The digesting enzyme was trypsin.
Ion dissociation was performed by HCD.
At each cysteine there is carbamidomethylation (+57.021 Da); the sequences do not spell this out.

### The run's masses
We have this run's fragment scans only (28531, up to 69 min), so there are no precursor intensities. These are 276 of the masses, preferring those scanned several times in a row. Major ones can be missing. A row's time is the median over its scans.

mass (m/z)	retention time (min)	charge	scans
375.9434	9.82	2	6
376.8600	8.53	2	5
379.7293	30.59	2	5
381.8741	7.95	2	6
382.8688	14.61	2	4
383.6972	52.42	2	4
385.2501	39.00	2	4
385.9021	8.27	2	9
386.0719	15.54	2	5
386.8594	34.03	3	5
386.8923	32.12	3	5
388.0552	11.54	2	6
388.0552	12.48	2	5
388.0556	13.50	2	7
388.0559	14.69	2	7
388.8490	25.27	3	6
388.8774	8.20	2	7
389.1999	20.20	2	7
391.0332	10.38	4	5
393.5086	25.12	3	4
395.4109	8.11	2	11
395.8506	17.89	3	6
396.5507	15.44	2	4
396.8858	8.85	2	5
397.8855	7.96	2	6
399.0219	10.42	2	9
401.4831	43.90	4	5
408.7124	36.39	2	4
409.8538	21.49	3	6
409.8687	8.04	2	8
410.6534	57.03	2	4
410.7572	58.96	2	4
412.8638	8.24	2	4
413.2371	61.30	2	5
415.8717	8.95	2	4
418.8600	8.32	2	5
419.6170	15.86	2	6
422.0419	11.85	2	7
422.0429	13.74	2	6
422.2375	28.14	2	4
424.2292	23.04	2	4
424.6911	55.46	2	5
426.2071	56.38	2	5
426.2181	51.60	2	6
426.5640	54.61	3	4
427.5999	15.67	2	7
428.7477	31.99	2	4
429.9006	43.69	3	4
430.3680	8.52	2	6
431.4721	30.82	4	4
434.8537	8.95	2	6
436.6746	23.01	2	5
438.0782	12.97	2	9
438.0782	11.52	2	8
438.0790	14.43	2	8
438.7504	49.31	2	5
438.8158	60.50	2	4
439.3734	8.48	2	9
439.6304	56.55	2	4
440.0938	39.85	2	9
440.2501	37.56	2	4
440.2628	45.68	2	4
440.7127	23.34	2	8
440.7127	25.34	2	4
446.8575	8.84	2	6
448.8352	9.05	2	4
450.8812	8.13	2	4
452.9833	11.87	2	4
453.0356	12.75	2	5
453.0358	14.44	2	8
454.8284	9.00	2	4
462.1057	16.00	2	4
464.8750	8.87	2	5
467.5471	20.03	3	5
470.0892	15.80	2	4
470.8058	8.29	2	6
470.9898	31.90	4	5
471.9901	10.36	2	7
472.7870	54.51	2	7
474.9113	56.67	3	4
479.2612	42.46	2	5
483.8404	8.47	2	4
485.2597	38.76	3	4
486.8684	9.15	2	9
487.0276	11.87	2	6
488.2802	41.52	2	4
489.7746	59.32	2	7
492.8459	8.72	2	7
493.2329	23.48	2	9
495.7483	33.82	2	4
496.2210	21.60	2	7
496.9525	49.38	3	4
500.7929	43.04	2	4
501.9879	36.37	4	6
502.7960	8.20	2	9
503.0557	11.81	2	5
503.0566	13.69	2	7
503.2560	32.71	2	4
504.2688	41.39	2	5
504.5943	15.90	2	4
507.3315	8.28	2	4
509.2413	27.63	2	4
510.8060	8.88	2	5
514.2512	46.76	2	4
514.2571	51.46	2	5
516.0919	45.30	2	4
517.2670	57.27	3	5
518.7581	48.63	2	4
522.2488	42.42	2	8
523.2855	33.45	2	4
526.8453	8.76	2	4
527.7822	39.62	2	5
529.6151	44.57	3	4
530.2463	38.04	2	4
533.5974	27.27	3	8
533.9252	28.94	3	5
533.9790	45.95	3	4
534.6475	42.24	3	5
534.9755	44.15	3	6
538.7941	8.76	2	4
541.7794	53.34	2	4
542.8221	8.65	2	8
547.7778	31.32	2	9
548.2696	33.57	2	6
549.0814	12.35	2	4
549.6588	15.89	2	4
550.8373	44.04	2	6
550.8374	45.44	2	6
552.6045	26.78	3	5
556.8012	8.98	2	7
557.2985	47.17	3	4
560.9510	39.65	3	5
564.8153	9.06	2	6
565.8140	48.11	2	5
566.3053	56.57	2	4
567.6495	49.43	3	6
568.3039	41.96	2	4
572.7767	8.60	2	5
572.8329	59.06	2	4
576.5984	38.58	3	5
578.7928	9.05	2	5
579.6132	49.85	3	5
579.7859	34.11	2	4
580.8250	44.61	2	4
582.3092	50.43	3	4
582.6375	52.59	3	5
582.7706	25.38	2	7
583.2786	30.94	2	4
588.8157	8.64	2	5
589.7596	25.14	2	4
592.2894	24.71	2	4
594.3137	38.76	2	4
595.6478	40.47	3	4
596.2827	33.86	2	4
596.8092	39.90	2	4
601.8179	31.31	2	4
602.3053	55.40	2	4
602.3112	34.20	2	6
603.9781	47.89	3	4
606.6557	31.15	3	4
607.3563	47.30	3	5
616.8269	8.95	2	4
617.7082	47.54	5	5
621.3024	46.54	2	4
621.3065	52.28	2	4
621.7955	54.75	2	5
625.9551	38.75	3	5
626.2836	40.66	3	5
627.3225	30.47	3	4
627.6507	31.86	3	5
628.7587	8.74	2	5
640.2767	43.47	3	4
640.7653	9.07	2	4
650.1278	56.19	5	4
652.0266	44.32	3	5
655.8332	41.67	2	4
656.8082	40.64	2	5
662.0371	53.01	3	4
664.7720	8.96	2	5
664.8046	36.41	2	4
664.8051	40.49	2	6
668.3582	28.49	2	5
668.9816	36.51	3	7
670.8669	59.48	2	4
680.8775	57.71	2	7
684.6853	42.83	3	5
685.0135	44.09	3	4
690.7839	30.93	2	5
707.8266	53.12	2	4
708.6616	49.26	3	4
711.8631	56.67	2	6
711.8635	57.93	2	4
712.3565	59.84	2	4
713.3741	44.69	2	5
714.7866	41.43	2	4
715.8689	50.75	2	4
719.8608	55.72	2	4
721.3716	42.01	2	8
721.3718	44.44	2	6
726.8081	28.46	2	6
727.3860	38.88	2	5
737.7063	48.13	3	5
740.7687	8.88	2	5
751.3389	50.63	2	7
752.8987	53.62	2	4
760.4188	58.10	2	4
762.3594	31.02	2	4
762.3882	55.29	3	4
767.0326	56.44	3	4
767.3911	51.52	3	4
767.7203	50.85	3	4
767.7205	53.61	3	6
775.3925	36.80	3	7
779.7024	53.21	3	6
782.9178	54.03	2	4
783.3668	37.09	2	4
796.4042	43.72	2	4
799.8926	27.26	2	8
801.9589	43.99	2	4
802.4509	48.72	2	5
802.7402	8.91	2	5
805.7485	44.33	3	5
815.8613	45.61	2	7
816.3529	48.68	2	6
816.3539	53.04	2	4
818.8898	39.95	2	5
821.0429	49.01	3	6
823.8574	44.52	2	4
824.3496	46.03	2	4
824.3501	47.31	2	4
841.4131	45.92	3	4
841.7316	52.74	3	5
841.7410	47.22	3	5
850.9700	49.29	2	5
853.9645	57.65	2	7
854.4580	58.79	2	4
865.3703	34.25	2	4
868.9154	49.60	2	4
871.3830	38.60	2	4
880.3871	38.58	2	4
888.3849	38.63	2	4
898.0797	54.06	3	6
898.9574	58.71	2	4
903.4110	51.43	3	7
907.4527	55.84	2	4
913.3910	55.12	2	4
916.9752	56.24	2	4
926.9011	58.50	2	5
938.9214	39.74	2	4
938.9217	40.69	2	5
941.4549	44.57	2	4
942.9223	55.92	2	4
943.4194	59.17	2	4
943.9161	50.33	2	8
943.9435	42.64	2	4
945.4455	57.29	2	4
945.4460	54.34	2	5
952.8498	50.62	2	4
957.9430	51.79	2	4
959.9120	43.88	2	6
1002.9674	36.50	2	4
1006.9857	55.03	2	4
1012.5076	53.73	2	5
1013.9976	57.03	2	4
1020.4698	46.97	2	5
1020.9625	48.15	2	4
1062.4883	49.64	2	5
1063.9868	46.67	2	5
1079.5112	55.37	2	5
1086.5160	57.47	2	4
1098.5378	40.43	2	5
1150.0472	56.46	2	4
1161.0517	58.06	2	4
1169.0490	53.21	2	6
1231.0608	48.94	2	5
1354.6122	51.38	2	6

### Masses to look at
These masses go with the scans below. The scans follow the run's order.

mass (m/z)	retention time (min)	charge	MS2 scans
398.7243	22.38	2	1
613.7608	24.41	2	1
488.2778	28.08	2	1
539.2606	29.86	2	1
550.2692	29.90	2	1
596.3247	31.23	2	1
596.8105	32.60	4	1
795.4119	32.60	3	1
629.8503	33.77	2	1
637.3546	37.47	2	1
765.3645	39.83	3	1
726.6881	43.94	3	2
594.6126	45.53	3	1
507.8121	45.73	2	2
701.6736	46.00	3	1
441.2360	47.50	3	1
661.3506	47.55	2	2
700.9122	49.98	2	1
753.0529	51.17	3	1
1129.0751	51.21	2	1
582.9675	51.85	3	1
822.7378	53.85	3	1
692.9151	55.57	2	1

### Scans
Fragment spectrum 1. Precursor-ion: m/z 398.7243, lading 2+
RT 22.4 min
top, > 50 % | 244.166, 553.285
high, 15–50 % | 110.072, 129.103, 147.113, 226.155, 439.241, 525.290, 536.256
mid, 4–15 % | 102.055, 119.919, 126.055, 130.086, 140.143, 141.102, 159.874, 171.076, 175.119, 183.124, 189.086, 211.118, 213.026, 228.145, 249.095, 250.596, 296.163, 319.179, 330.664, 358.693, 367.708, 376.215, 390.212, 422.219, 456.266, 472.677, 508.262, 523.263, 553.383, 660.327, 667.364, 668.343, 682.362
Plausible peptides:
  RAPNNPK - leaning
Fragment matches: 147.11 y1 +K, 244.17 y2 +P, 228.15 b2 +RA, 439.24 b4 +PN, 553.29 b5 +N, 129.10 y1-H2O, 130.09 y1-NH3, 226.16 y2-H2O, 211.12 b2-NH3, 422.22 b4-NH3, 536.26 b5-NH3, 525.29 a5, 390.21 prec-NH3^2

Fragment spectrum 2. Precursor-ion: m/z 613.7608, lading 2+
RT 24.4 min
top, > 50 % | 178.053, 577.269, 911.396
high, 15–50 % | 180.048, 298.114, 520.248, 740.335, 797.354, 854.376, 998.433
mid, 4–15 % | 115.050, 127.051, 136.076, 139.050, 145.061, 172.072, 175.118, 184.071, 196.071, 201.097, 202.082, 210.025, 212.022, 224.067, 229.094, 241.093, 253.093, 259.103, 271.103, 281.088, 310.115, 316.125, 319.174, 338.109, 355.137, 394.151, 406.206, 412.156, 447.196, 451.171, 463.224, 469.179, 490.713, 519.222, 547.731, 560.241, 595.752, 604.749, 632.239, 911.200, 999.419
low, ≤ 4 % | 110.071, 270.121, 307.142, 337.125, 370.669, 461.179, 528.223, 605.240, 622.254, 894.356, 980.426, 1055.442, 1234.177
Plausible peptides:
  GGGGSGGGYGGGSGSR - confident
Fragment matches: 175.12 y1 +R, 319.17 y3 +GS, 406.21 y4 +S, 463.22 y5 +G, 520.25 y6 +G, 577.27 y7 +G, 740.34 y8 +Y, 370.67 y8^2, 797.35 y9 +G, 854.38 y10 +G, 911.40 y11 +G, 998.43 y12 +S, 1055.44 y13 +G, 528.22 y13^2, 115.05 b2 +GG, 172.07 b3 +G, 229.09 b4 +G, 316.13 b5 +S, 560.24 y7-NH3, 447.20 y11-H2O^2, 980.43 y12-H2O, 490.71 y12-H2O^2, 519.22 y13-H2O^2, 547.73 y14-H2O^2, 298.11 b5-H2O, 355.14 b6-H2O, 412.16 b7-H2O, 469.18 b8-H2O, 632.24 b9-H2O, 201.10 a4, 604.75 prec-H2O^2, 605.24 prec-NH3^2, 127.05 GS-H2O internal, 145.06 GS internal, 184.07 GGS-H2O internal, 202.08 GGS internal, 259.10 GGGS internal, 136.08 Y immonium

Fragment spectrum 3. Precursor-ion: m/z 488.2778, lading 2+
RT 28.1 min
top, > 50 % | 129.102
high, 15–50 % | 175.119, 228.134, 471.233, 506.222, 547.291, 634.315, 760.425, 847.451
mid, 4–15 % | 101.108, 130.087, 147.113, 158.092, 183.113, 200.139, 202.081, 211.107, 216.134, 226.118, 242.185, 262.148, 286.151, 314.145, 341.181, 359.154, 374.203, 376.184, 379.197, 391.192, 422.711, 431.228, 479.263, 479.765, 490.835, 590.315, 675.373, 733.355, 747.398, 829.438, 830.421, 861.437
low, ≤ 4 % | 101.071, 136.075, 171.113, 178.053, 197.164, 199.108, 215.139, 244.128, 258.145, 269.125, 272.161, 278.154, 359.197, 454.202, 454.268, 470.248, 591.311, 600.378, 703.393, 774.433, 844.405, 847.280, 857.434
Plausible peptides:
  KSGLTLNDK - confident
Fragment matches: 147.11 y1 +K, 376.18 y3 +ND, 590.32 y5 +TL, 703.39 y6 +L, 760.43 y7 +G, 847.45 y8 +S, 216.13 b2 +KS, 600.38 b6, 829.44 b8 +ND, 129.10 y1-H2O, 130.09 y1-NH3, 244.13 y2-H2O, 359.15 y3-NH3, 830.42 y8-NH3, 199.11 b2-NH3, 101.11 a1, 479.26 prec-H2O^2, 479.77 prec-NH3^2, 258.15 SGL internal, 272.16 GLT internal

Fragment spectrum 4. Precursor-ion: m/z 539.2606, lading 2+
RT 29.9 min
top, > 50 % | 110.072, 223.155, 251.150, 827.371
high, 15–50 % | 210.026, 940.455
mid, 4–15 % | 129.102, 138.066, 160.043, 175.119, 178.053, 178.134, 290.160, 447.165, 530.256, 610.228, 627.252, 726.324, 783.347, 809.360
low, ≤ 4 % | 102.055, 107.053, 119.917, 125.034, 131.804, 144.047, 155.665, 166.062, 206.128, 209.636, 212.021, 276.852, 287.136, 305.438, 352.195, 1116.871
Plausible peptides:
  HLTVYCER - confident
Fragment matches: 175.12 y1 +R, 627.25 y4 +YCE, 726.32 y5 +V, 827.37 y6 +T, 940.46 y7 +L, 251.15 b2 +HL, 352.20 b3 +T, 287.14 y2-NH3, 447.17 y3-NH3, 610.23 y4-NH3, 809.36 y6-H2O, 223.16 a2, 530.26 prec-H2O^2, 102.06 E immonium, 110.07 H immonium

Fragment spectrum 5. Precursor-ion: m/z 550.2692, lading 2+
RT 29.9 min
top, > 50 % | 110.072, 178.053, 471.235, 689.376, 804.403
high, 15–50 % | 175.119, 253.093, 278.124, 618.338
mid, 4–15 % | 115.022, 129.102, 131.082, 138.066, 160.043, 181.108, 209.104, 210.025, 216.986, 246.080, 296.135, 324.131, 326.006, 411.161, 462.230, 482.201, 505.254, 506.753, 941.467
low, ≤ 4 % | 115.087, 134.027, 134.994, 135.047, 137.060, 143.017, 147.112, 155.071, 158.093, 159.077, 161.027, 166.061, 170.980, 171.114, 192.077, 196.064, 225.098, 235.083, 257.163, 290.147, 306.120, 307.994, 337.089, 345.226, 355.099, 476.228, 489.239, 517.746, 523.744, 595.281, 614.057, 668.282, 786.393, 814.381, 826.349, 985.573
Plausible peptides:
  SAHDALCAVR - confident
Fragment matches: 175.12 y1 +R, 345.23 y3 +AV, 505.25 y4 +C, 618.34 y5 +L, 689.38 y6 +A, 804.40 y7 +D, 941.47 y8 +H, 471.24 y8^2, 506.75 y9^2 +A, 159.08 b2 +SA, 296.14 b3 +H, 411.16 b4 +D, 482.20 b5 +A, 595.28 b6 +L, 826.35 b8 +CA, 158.09 y1-NH3, 257.16 y2-NH3, 786.39 y7-H2O, 462.23 y8-H2O^2, 278.12 b3-H2O, 131.08 a2, 171.11 AV internal, 181.11 AH-CO internal, 209.10 AH internal, 225.10 HD-CO internal, 253.09 HD internal, 324.13 AHD internal, 110.07 H immonium

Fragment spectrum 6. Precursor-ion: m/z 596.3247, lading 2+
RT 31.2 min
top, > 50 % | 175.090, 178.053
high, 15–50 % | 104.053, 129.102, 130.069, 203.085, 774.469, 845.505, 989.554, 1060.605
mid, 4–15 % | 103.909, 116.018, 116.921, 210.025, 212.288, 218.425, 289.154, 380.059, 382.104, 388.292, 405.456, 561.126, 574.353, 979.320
Plausible peptides:
  MAGSATVADLKK - confident
Fragment matches: 388.29 y3 +LKK, 574.35 y5 +AD, 774.47 y7 +TV, 845.51 y8 +A, 989.55 y10 +GS, 1060.61 y11 +A, 203.09 b2 +MA, 129.10 y1-H2O, 175.09 a2, 104.05 M immonium

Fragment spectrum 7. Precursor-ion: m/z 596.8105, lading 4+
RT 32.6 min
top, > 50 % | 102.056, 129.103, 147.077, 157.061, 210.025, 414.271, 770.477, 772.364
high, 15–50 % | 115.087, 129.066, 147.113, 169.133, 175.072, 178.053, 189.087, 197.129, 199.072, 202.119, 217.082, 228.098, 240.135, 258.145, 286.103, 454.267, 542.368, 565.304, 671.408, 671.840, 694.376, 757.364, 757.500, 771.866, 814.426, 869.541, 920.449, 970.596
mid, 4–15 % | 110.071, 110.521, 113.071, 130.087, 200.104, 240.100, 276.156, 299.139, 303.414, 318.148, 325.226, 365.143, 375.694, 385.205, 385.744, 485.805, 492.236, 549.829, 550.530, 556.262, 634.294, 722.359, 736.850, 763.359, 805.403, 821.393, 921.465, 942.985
Plausible peptides:
  SSEPVKEPSTDEQTVVEKPAVK - confident
Fragment matches: 147.11 y1 +K, 414.27 y4 +PAV, 542.37 y5 +K, 671.41 y6 +E, 770.48 y7 +V, 385.74 y7^2, 869.54 y8 +V, 970.60 y9 +T, 485.81 y9^2, 549.83 y10^2 +Q, 814.43 y15^2, 942.99 y17^2 +KE, 694.38 y19^3 +PV, 175.07 b2 +SS, 757.36 b7, 129.10 y1-H2O, 130.09 y1-NH3, 157.06 b2-H2O, 286.10 b3-H2O, 147.08 a2, 325.23 PVK internal, 454.27 EPVK internal, 102.06 E immonium

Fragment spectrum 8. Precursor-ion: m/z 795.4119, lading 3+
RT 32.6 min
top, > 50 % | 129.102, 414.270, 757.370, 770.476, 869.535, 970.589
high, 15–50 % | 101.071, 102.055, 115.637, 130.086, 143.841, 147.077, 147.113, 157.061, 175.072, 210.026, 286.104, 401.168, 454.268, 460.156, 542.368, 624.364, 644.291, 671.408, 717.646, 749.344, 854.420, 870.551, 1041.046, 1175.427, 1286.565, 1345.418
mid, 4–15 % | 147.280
Same neutral mass as scan 7, at another charge and at about the same time. Recurring here: that scan's b7, y1, y4, y5, y6, y7, y8 and y9.
Plausible peptides:
  SSEPVKEPSTDEQTVVEKPAVK - confident
Fragment matches: 147.11 y1 +K, 414.27 y4 +PAV, 542.37 y5 +K, 671.41 y6 +E, 770.48 y7 +V, 869.54 y8 +V, 970.59 y9 +T, 1041.05 y19^2, 175.07 b2 +SS, 401.17 b4 +EP, 757.37 b7 +VKE, 854.42 b8 +P, 1286.57 b12, 129.10 y1-H2O, 130.09 y1-NH3, 157.06 b2-H2O, 286.10 b3-H2O, 749.34 b14-H2O^2, 147.08 a2, 454.27 EPVK internal, 101.07 Q immonium, 102.06 E immonium

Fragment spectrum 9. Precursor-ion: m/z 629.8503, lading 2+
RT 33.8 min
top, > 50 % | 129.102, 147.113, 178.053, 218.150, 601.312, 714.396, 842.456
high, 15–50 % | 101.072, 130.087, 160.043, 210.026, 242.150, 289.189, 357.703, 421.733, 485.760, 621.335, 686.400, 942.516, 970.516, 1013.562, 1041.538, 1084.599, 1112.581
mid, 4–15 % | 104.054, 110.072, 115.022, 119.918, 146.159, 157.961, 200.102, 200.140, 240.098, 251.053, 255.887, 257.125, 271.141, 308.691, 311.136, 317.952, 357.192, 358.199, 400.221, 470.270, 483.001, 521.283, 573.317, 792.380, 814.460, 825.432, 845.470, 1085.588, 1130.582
Plausible peptides:
  RAELMLQQAAK - tentative
  RAEIMLQQAAK - tentative
These differ only by I and L, which have the same mass.
Fragment matches under the best match: 147.11 y1 +K, 218.15 y2 +A, 289.19 y3 +A, 357.19 b3 +RAE, 470.27 b4 +L, 601.31 b5 +M, 714.40 b6 +L, 357.70 b6^2, 842.46 b7 +Q, 421.73 b7^2, 970.52 b8 +Q, 485.76 b8^2, 1041.54 b9 +A, 521.28 b9^2, 1112.58 b10 +A, 129.10 y1-H2O, 130.09 y1-NH3, 200.14 y2-H2O, 400.22 y4-NH3, 1013.56 y9-H2O, 1084.60 y10-H2O, 825.43 b7-NH3, 573.32 a5, 686.40 a6, 814.46 a7, 942.52 a8, 621.34 prec-NH3^2, 200.10 QA internal, 242.15 LQ internal, 257.13 QQ internal, 271.14 QAA internal, 101.07 Q immonium, 104.05 M immonium

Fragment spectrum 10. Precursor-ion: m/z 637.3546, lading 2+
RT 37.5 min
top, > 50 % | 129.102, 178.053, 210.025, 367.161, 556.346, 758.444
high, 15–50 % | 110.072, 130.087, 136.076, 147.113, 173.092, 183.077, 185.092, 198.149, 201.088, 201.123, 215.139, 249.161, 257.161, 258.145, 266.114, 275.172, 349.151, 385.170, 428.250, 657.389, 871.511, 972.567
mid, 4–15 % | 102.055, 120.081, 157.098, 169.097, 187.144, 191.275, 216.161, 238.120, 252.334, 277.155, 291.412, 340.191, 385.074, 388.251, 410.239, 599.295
Plausible peptides:
  EATTLTTPAIQK - confident
Fragment matches: 147.11 y1 +K, 275.17 y2 +Q, 388.25 y3 +I, 556.35 y5 +PA, 657.39 y6 +T, 758.44 y7 +T, 871.51 y8 +L, 972.57 y9 +T, 201.09 b2 +EA, 129.10 y1-H2O, 130.09 y1-NH3, 257.16 y2-H2O, 258.15 y2-NH3, 183.08 b2-H2O, 385.17 b4-H2O, 599.30 b6-H2O, 102.06 a1, 173.09 a2, 169.10 PA internal, 187.14 TL-CO internal, 215.14 TL internal, 410.24 PAIQ internal

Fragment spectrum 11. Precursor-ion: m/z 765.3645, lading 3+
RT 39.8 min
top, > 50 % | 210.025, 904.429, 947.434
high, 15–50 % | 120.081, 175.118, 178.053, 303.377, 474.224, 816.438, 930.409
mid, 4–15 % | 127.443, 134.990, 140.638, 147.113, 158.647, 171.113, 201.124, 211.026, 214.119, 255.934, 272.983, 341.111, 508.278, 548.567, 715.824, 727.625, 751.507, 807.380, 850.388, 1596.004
Plausible peptides:
  VNTDGAKDQGITFPSGDMQR(cit)R - fairly confident
Fragment matches: 175.12 y1 +R, 850.39 y7, 947.43 y8 +P, 474.22 y8^2, 904.43 y16^2, 214.12 b2 +VN, 930.41 y8-NH3, 171.11 GI internal, 120.08 F immonium

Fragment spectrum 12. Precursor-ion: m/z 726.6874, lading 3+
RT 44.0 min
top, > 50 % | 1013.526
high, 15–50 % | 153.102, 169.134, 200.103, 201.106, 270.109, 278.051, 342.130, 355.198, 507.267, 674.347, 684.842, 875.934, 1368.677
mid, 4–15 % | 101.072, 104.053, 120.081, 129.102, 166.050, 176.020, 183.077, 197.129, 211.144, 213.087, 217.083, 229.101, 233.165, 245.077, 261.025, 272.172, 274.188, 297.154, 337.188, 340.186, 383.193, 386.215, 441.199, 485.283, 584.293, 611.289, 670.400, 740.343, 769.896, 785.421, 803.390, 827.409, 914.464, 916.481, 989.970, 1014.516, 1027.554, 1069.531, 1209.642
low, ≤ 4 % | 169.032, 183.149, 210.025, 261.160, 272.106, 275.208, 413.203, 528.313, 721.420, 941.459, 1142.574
Plausible peptides:
  AQPMPDGLPEDIEDGKVNPR - confident
Fragment matches: 272.17 y2 +PR, 386.22 y3 +N, 485.28 y4 +V, 670.40 y6 +GK, 785.42 y7 +D, 914.46 y8 +E, 1027.55 y9 +I, 1142.57 y10 +D, 1368.68 y12 +PE, 684.84 y12^2, 769.90 y14^2 +GL, 827.41 y15^2 +D, 875.93 y16^2 +P, 941.46 y17^2 +M, 200.10 b2 +AQ, 297.15 b3 +P, 183.08 b2-NH3, 270.11 PDG internal, 340.19 LPE internal, 383.19 PDGL internal, 611.29 PMPDGL internal, 101.07 Q immonium, 104.05 M immonium
Probable co-eluting peptide: DEPVPLEPTSDVR (2+, m/z 727.36): 245.08 b2, 274.19 y2, 342.13 b3, 441.20 b4, 674.35 y6, 803.39 y7, 1013.53 y9, 1209.64 y11

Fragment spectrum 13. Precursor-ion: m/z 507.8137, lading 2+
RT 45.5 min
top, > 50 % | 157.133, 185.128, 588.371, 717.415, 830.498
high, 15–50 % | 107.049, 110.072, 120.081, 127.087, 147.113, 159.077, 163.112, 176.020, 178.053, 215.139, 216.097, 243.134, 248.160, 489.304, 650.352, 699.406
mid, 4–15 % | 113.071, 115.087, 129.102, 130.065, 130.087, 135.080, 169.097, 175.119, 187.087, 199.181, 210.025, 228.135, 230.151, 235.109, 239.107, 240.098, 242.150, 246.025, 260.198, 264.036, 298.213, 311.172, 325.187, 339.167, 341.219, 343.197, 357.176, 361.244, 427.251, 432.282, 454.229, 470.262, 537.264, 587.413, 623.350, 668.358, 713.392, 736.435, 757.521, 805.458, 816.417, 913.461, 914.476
Plausible peptides:
  ALIEVGAITK - confident
Fragment matches: 147.11 y1 +K, 248.16 y2 +T, 361.24 y3 +I, 432.28 y4 +A, 489.30 y5 +G, 588.37 y6 +V, 717.42 y7 +E, 830.50 y8 +I, 185.13 b2 +AL, 298.21 b3 +I, 427.25 b4 +E, 129.10 y1-H2O, 130.09 y1-NH3, 230.15 y2-H2O, 699.41 y7-H2O, 157.13 a2, 215.14 IT internal, 228.14 VGA internal, 242.15 GAI internal, 243.13 IE internal, 341.22 VGAI internal, 343.20 GAIT internal, 357.18 EVGA internal

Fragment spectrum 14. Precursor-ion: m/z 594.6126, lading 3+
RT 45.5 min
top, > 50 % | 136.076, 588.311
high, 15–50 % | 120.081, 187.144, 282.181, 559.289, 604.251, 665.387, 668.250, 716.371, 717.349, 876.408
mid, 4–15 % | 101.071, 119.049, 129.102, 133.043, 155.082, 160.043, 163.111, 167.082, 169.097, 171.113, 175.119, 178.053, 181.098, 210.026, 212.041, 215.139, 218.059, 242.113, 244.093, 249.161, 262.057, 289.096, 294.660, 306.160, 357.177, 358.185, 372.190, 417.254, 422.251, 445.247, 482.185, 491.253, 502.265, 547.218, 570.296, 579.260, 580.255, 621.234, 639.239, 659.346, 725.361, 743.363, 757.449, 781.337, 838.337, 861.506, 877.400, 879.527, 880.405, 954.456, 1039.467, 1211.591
Plausible peptides: no confident match

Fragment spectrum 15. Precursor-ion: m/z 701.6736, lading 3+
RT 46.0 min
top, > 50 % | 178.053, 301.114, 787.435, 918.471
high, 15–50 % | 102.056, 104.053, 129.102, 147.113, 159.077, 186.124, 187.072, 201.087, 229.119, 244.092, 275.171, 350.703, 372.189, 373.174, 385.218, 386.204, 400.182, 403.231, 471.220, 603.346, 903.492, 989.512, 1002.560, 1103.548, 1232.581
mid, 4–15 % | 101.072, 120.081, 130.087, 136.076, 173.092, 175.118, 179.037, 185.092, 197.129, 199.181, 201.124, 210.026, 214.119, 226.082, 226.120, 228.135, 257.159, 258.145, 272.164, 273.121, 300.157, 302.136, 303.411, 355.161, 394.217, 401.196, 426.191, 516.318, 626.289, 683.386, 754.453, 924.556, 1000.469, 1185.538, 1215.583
Plausible peptides:
  GENVATAEVENAMSPSLQQK - confident
Fragment matches: 147.11 y1 +K, 275.17 y2 +Q, 403.23 y3 +Q, 516.32 y4 +L, 603.35 y5 +S, 350.70 y6^2 +P, 787.44 y7 +S, 394.22 y7^2, 918.47 y8 +M, 989.51 y9 +A, 1103.55 y10 +N, 1232.58 y11 +E, 187.07 b2 +GE, 301.11 b3 +N, 400.18 b4 +V, 471.22 b5 +A, 1000.47 b10, 1185.54 b12 +NA, 129.10 y1-H2O, 130.09 y1-NH3, 257.16 y2-H2O, 258.15 y2-NH3, 386.20 y3-NH3, 385.22 y7-H2O^2, 1215.58 y11-NH3, 159.08 a2, 273.12 a3, 372.19 a4, 173.09 AT internal, 185.09 SP internal, 186.12 NV-CO internal, 201.09 AE internal, 201.12 SL internal, 214.12 NV internal, 226.08 EN-H2O internal, 229.12 EV internal, 244.09 EN internal, 300.16 AEV internal, 302.14 TAE internal, 373.17 ATAE internal, 101.07 Q immonium, 102.06 E immonium, 104.05 M immonium

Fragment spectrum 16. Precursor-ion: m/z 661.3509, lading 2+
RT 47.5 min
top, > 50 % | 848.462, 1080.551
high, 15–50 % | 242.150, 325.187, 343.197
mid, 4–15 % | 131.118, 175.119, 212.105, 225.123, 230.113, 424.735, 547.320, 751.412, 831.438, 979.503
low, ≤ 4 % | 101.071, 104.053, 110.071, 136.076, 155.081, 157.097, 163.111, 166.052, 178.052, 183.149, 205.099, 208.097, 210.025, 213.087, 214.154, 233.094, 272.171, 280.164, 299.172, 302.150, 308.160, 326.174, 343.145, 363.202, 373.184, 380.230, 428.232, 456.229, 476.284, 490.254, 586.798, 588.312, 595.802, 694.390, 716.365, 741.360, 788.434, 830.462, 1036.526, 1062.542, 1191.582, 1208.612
Plausible peptides:
  IQTMPGFASTLR - confident
Fragment matches: 175.12 y1 +R, 476.28 y4 +STL, 547.32 y5 +A, 694.39 y6 +F, 751.41 y7 +G, 848.46 y8 +P, 424.74 y8^2, 979.50 y9 +M, 490.25 y9^2, 1080.55 y10 +T, 1208.61 y11 +Q, 242.15 b2 +IQ, 343.20 b3 +T, 831.44 y8-NH3, 1062.54 y10-H2O, 1191.58 y11-NH3, 595.80 y11-H2O^2, 225.12 b2-NH3, 325.19 b3-H2O, 326.17 b3-NH3, 456.23 b4-H2O, 214.15 a2, 155.08 PG internal, 205.10 TM-CO internal, 230.11 QT internal, 233.09 TM internal, 302.15 PGF internal, 373.18 PGFA internal, 101.07 Q immonium, 104.05 M immonium

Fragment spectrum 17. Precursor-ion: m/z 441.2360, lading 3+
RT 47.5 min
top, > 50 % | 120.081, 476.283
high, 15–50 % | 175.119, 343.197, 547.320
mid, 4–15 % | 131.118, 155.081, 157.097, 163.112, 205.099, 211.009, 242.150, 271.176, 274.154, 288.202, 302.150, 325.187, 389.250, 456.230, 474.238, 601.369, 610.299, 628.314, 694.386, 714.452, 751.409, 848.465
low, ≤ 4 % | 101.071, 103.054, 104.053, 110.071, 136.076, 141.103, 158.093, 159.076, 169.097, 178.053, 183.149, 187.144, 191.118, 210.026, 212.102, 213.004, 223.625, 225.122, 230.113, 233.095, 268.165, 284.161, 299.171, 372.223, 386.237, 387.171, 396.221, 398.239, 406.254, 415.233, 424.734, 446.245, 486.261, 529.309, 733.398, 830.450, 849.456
The same neutral mass as scan 16, at another charge and at about the same time. The peaks in common include that scan's b3, y1, y4, y5, y6, y7, y8 and y8^2.
Plausible peptides:
  IQTMPGFASTLR - confident
Fragment matches: 175.12 y1 +R, 288.20 y2 +L, 389.25 y3 +T, 476.28 y4 +S, 547.32 y5 +A, 694.39 y6 +F, 751.41 y7 +G, 848.47 y8 +P, 424.73 y8^2, 242.15 b2 +IQ, 343.20 b3 +T, 474.24 b4 +M, 628.31 b6 +PG, 158.09 y1-NH3, 271.18 y2-NH3, 372.22 y3-NH3, 529.31 y5-H2O, 733.40 y7-H2O, 830.45 y8-H2O, 225.12 b2-NH3, 325.19 b3-H2O, 456.23 b4-H2O, 610.30 b6-H2O, 446.25 a4, 155.08 PG internal, 159.08 AS internal, 205.10 TM-CO internal, 212.10 QT-H2O internal, 230.11 QT internal, 233.10 TM internal, 302.15 PGF internal, 387.17 TMPG internal, 101.07 Q immonium, 104.05 M immonium, 120.08 F immonium

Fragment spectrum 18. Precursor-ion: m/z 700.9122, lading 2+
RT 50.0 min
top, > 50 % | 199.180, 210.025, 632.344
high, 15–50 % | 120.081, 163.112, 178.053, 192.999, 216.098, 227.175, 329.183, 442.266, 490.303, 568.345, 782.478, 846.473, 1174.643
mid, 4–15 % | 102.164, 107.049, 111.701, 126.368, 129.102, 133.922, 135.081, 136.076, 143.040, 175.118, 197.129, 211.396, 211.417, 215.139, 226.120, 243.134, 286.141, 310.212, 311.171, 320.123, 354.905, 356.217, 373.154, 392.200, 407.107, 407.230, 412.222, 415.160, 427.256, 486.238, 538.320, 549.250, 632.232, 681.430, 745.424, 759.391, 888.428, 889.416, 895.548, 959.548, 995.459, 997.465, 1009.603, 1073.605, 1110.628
Plausible peptides:
  LITNLTLPQM(ox)IK - confident
Fragment matches: 407.23 y3 +M(ox)IK, 632.34 y5 +PQ, 745.42 y6 +L, 846.47 y7 +T, 959.55 y8 +L, 1073.61 y9 +N, 1174.64 y10 +T, 227.18 b2 +LI, 442.27 b4 +TN, 129.10 y1-H2O, 568.35 y5-CH4SO, 681.43 y6-CH4SO, 782.48 y7-CH4SO, 1009.60 y9-CH4SO, 310.21 b3-H2O, 538.32 b5-NH3, 199.18 a2, 311.17 ITN-H2O internal, 329.18 ITN internal, 373.15 PQM(ox) internal, 486.24 LPQM(ox) internal

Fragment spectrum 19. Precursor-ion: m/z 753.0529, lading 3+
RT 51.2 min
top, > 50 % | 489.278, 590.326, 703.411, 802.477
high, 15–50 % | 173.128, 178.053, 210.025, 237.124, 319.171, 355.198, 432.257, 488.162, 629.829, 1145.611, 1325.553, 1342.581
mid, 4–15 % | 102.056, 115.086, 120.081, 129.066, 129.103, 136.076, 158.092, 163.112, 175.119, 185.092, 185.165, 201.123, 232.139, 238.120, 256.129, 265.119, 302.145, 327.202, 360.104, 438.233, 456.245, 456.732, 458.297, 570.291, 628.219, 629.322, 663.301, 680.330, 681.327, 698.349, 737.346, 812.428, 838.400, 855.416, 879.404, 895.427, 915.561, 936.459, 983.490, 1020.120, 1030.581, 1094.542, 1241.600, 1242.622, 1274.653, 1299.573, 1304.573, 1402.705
Plausible peptides:
  PSAVTNGAR(cit)GAEDDIVLTGLSGR - fairly confident
Fragment matches: 175.12 y1 +R, 232.14 y2 +G, 319.17 y3 +S, 432.26 y4 +L, 489.28 y5 +G, 590.33 y6 +T, 703.41 y7 +L, 802.48 y8 +V, 915.56 y9 +I, 1030.58 y10 +D, 1145.61 y11 +D, 1274.65 y12 +E, 1402.71 y14 +GA, 185.09 b2 +PS, 256.13 b3 +A, 355.20 b4 +V, 456.25 b5 +T, 570.29 b6 +N, 698.35 b8 +GA, 456.73 b10^2 +R(cit)G, 983.49 b11 +A, 1342.58 b14 +EDD, 158.09 y1-NH3, 302.15 y3-NH3, 629.32 y12-NH3^2, 238.12 b3-H2O, 438.23 b5-H2O, 680.33 b8-H2O, 681.33 b8-NH3, 838.40 b9-NH3, 895.43 b10-NH3, 1325.55 b14-NH3, 327.20 a4, 129.07 GA internal, 173.13 VT-CO internal, 201.12 VT internal, 360.10 EDD internal, 102.06 E immonium

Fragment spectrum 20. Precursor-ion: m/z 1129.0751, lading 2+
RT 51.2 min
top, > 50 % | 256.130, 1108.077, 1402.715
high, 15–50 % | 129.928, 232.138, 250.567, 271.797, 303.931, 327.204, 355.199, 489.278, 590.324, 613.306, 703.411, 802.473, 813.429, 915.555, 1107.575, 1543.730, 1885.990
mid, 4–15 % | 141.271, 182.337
Same neutral mass as scan 19, at another charge and at about the same time. A modification may sit on another residue here, which would move the fragments between the two sites. Recurring here: scan 19's b4, y2, y5, y6, y7, y8, y9 and y14.
Plausible peptides:
  PSAVTN(deam)GARGAEDDIVLTGLSGR - fairly confident
Fragment matches: 232.14 y2 +GR, 489.28 y5 +GLS, 590.32 y6 +T, 703.41 y7 +L, 802.47 y8 +V, 915.56 y9 +I, 1402.72 y14, 256.13 b3 +PSA, 355.20 b4 +V, 327.20 a4

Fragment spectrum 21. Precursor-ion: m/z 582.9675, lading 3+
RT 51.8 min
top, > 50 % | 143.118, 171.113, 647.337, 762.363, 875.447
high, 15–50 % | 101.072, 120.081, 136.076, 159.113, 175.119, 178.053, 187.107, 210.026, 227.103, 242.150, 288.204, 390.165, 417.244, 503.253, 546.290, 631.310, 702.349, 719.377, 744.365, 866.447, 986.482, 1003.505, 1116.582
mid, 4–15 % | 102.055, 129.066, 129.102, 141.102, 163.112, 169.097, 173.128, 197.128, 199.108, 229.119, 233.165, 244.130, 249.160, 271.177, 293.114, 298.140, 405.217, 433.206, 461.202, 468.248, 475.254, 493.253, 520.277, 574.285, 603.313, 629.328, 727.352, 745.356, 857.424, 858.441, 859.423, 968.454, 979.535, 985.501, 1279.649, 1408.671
Plausible peptides:
  AVAPEYLQIDTEELR - confident
Fragment matches: 175.12 y1 +R, 288.20 y2 +L, 417.24 y3 +E, 546.29 y4 +E, 647.34 y5 +T, 762.36 y6 +D, 875.45 y7 +I, 1003.51 y8 +Q, 1116.58 y9 +L, 1279.65 y10 +Y, 171.11 b2 +AV, 242.15 b3 +A, 468.25 b5 +PE, 631.31 b6 +Y, 271.18 y2-NH3, 629.33 y5-H2O, 985.50 y8-H2O, 986.48 y8-NH3, 493.25 y8-H2O^2, 143.12 a2, 603.31 a6, 141.10 AP-CO internal, 169.10 AP internal, 199.11 PE-CO internal, 227.10 PE internal, 229.12 ID internal, 293.11 EY internal, 298.14 APE internal, 390.17 PEY internal, 405.22 YLQ internal, 461.20 APEY internal, 503.25 PEYL internal, 101.07 Q immonium, 102.06 E immonium, 136.08 Y immonium

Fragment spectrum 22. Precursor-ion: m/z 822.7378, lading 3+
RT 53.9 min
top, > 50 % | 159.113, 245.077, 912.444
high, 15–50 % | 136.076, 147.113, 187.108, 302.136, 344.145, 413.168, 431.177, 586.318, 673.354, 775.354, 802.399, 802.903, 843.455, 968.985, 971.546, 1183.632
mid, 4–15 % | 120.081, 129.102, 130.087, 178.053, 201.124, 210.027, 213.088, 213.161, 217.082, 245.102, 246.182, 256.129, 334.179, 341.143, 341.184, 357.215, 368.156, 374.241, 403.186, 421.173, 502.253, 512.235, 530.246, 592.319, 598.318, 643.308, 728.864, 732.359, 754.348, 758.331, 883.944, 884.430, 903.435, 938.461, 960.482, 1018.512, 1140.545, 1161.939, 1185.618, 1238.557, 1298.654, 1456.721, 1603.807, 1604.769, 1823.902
Plausible peptides:
  SVDEVLGYFGTDPDKGLSPDQVK - confident
Fragment matches: 147.11 y1 +K, 246.18 y2 +V, 374.24 y3 +Q, 586.32 y5 +PD, 673.35 y6 +S, 843.46 y8 +GL, 971.55 y9 +K, 1183.63 y11 +PD, 592.32 y11^2, 1298.65 y12 +D, 1456.72 y14 +GT, 728.86 y14^2, 1603.81 y15 +F, 802.40 y15^2, 883.94 y16^2 +Y, 1823.90 y17 +G, 912.44 y17^2, 968.99 y18^2 +L, 1018.51 y19^2 +V, 1140.55 y21^2 +DE, 187.11 b2 +SV, 302.14 b3 +D, 431.18 b4 +E, 530.25 b5 +V, 129.10 y1-H2O, 130.09 y1-NH3, 357.22 y3-NH3, 903.44 y17-H2O^2, 960.48 y18-NH3^2, 413.17 b4-H2O, 512.24 b5-H2O, 159.11 a2, 502.25 a5, 201.12 LS internal, 213.09 DP internal, 213.16 VL internal, 217.08 TD internal, 245.08 DE internal, 334.18 LGY internal, 341.14 PDQ internal, 341.18 PDK internal, 344.15 VDE internal, 421.17 FGTD internal, 598.32 PDKGLS internal, 120.08 F immonium, 136.08 Y immonium, 802.90 y15^2 13C

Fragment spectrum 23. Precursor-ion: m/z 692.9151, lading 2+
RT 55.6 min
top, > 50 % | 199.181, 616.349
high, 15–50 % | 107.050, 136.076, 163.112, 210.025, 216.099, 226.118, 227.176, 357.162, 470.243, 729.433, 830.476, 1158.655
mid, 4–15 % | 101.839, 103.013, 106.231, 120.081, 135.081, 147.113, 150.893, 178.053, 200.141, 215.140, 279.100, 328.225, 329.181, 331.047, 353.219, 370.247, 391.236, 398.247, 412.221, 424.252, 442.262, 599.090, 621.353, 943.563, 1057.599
Relative to scan 18, this peptide measures about 15.99 Da lighter. Recurring here: scan 18's b2 and b4. Moved by the same mass: scan 18's y3 to 391.24, y5 to 616.35, y6 to 729.43, y7 to 830.48, y8 to 943.56.
Plausible peptides:
  LITNLTLPQMIK - confident
Fragment matches: 147.11 y1 +K, 391.24 y3 +MI, 616.35 y5 +PQ, 729.43 y6 +L, 830.48 y7 +T, 943.56 y8 +L, 1057.60 y9 +N, 1158.66 y10 +T, 227.18 b2 +LI, 328.23 b3 +T, 442.26 b4 +N, 424.25 b4-H2O, 199.18 a2, 215.14 IT internal, 216.10 TN internal, 226.12 PQ internal, 329.18 ITN internal, 470.24 LPQM internal

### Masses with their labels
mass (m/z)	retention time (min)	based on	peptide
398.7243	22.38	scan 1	RAPNNPK (uncertain)
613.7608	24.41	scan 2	GGGGSGGGYGGGSGSR
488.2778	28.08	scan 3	KSGLTLNDK
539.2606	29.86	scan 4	HLTVYCER
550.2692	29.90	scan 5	SAHDALCAVR
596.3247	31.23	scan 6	MAGSATVADLKK
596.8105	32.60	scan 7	SSEPVKEPSTDEQTVVEKPAVK
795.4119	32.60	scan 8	SSEPVKEPSTDEQTVVEKPAVK
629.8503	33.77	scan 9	RAELMLQQAAK (I or L uncertain)
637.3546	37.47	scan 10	EATTLTTPAIQK
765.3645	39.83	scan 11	VNTDGAKDQGITFPSGDMQR(cit)R
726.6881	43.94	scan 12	AQPMPDGLPEDIEDGKVNPR
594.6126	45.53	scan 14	no label
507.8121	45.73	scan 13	ALIEVGAITK
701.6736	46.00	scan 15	GENVATAEVENAMSPSLQQK
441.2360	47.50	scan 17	IQTMPGFASTLR
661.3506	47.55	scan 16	IQTMPGFASTLR
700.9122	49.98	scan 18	LITNLTLPQM(ox)IK
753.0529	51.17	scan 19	PSAVTNGAR(cit)GAEDDIVLTGLSGR
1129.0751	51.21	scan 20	PSAVTN(deam)GARGAEDDIVLTGLSGR
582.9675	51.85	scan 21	AVAPEYLQIDTEELR
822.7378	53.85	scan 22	SVDEVLGYFGTDPDKGLSPDQVK
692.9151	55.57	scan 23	LITNLTLPQMIK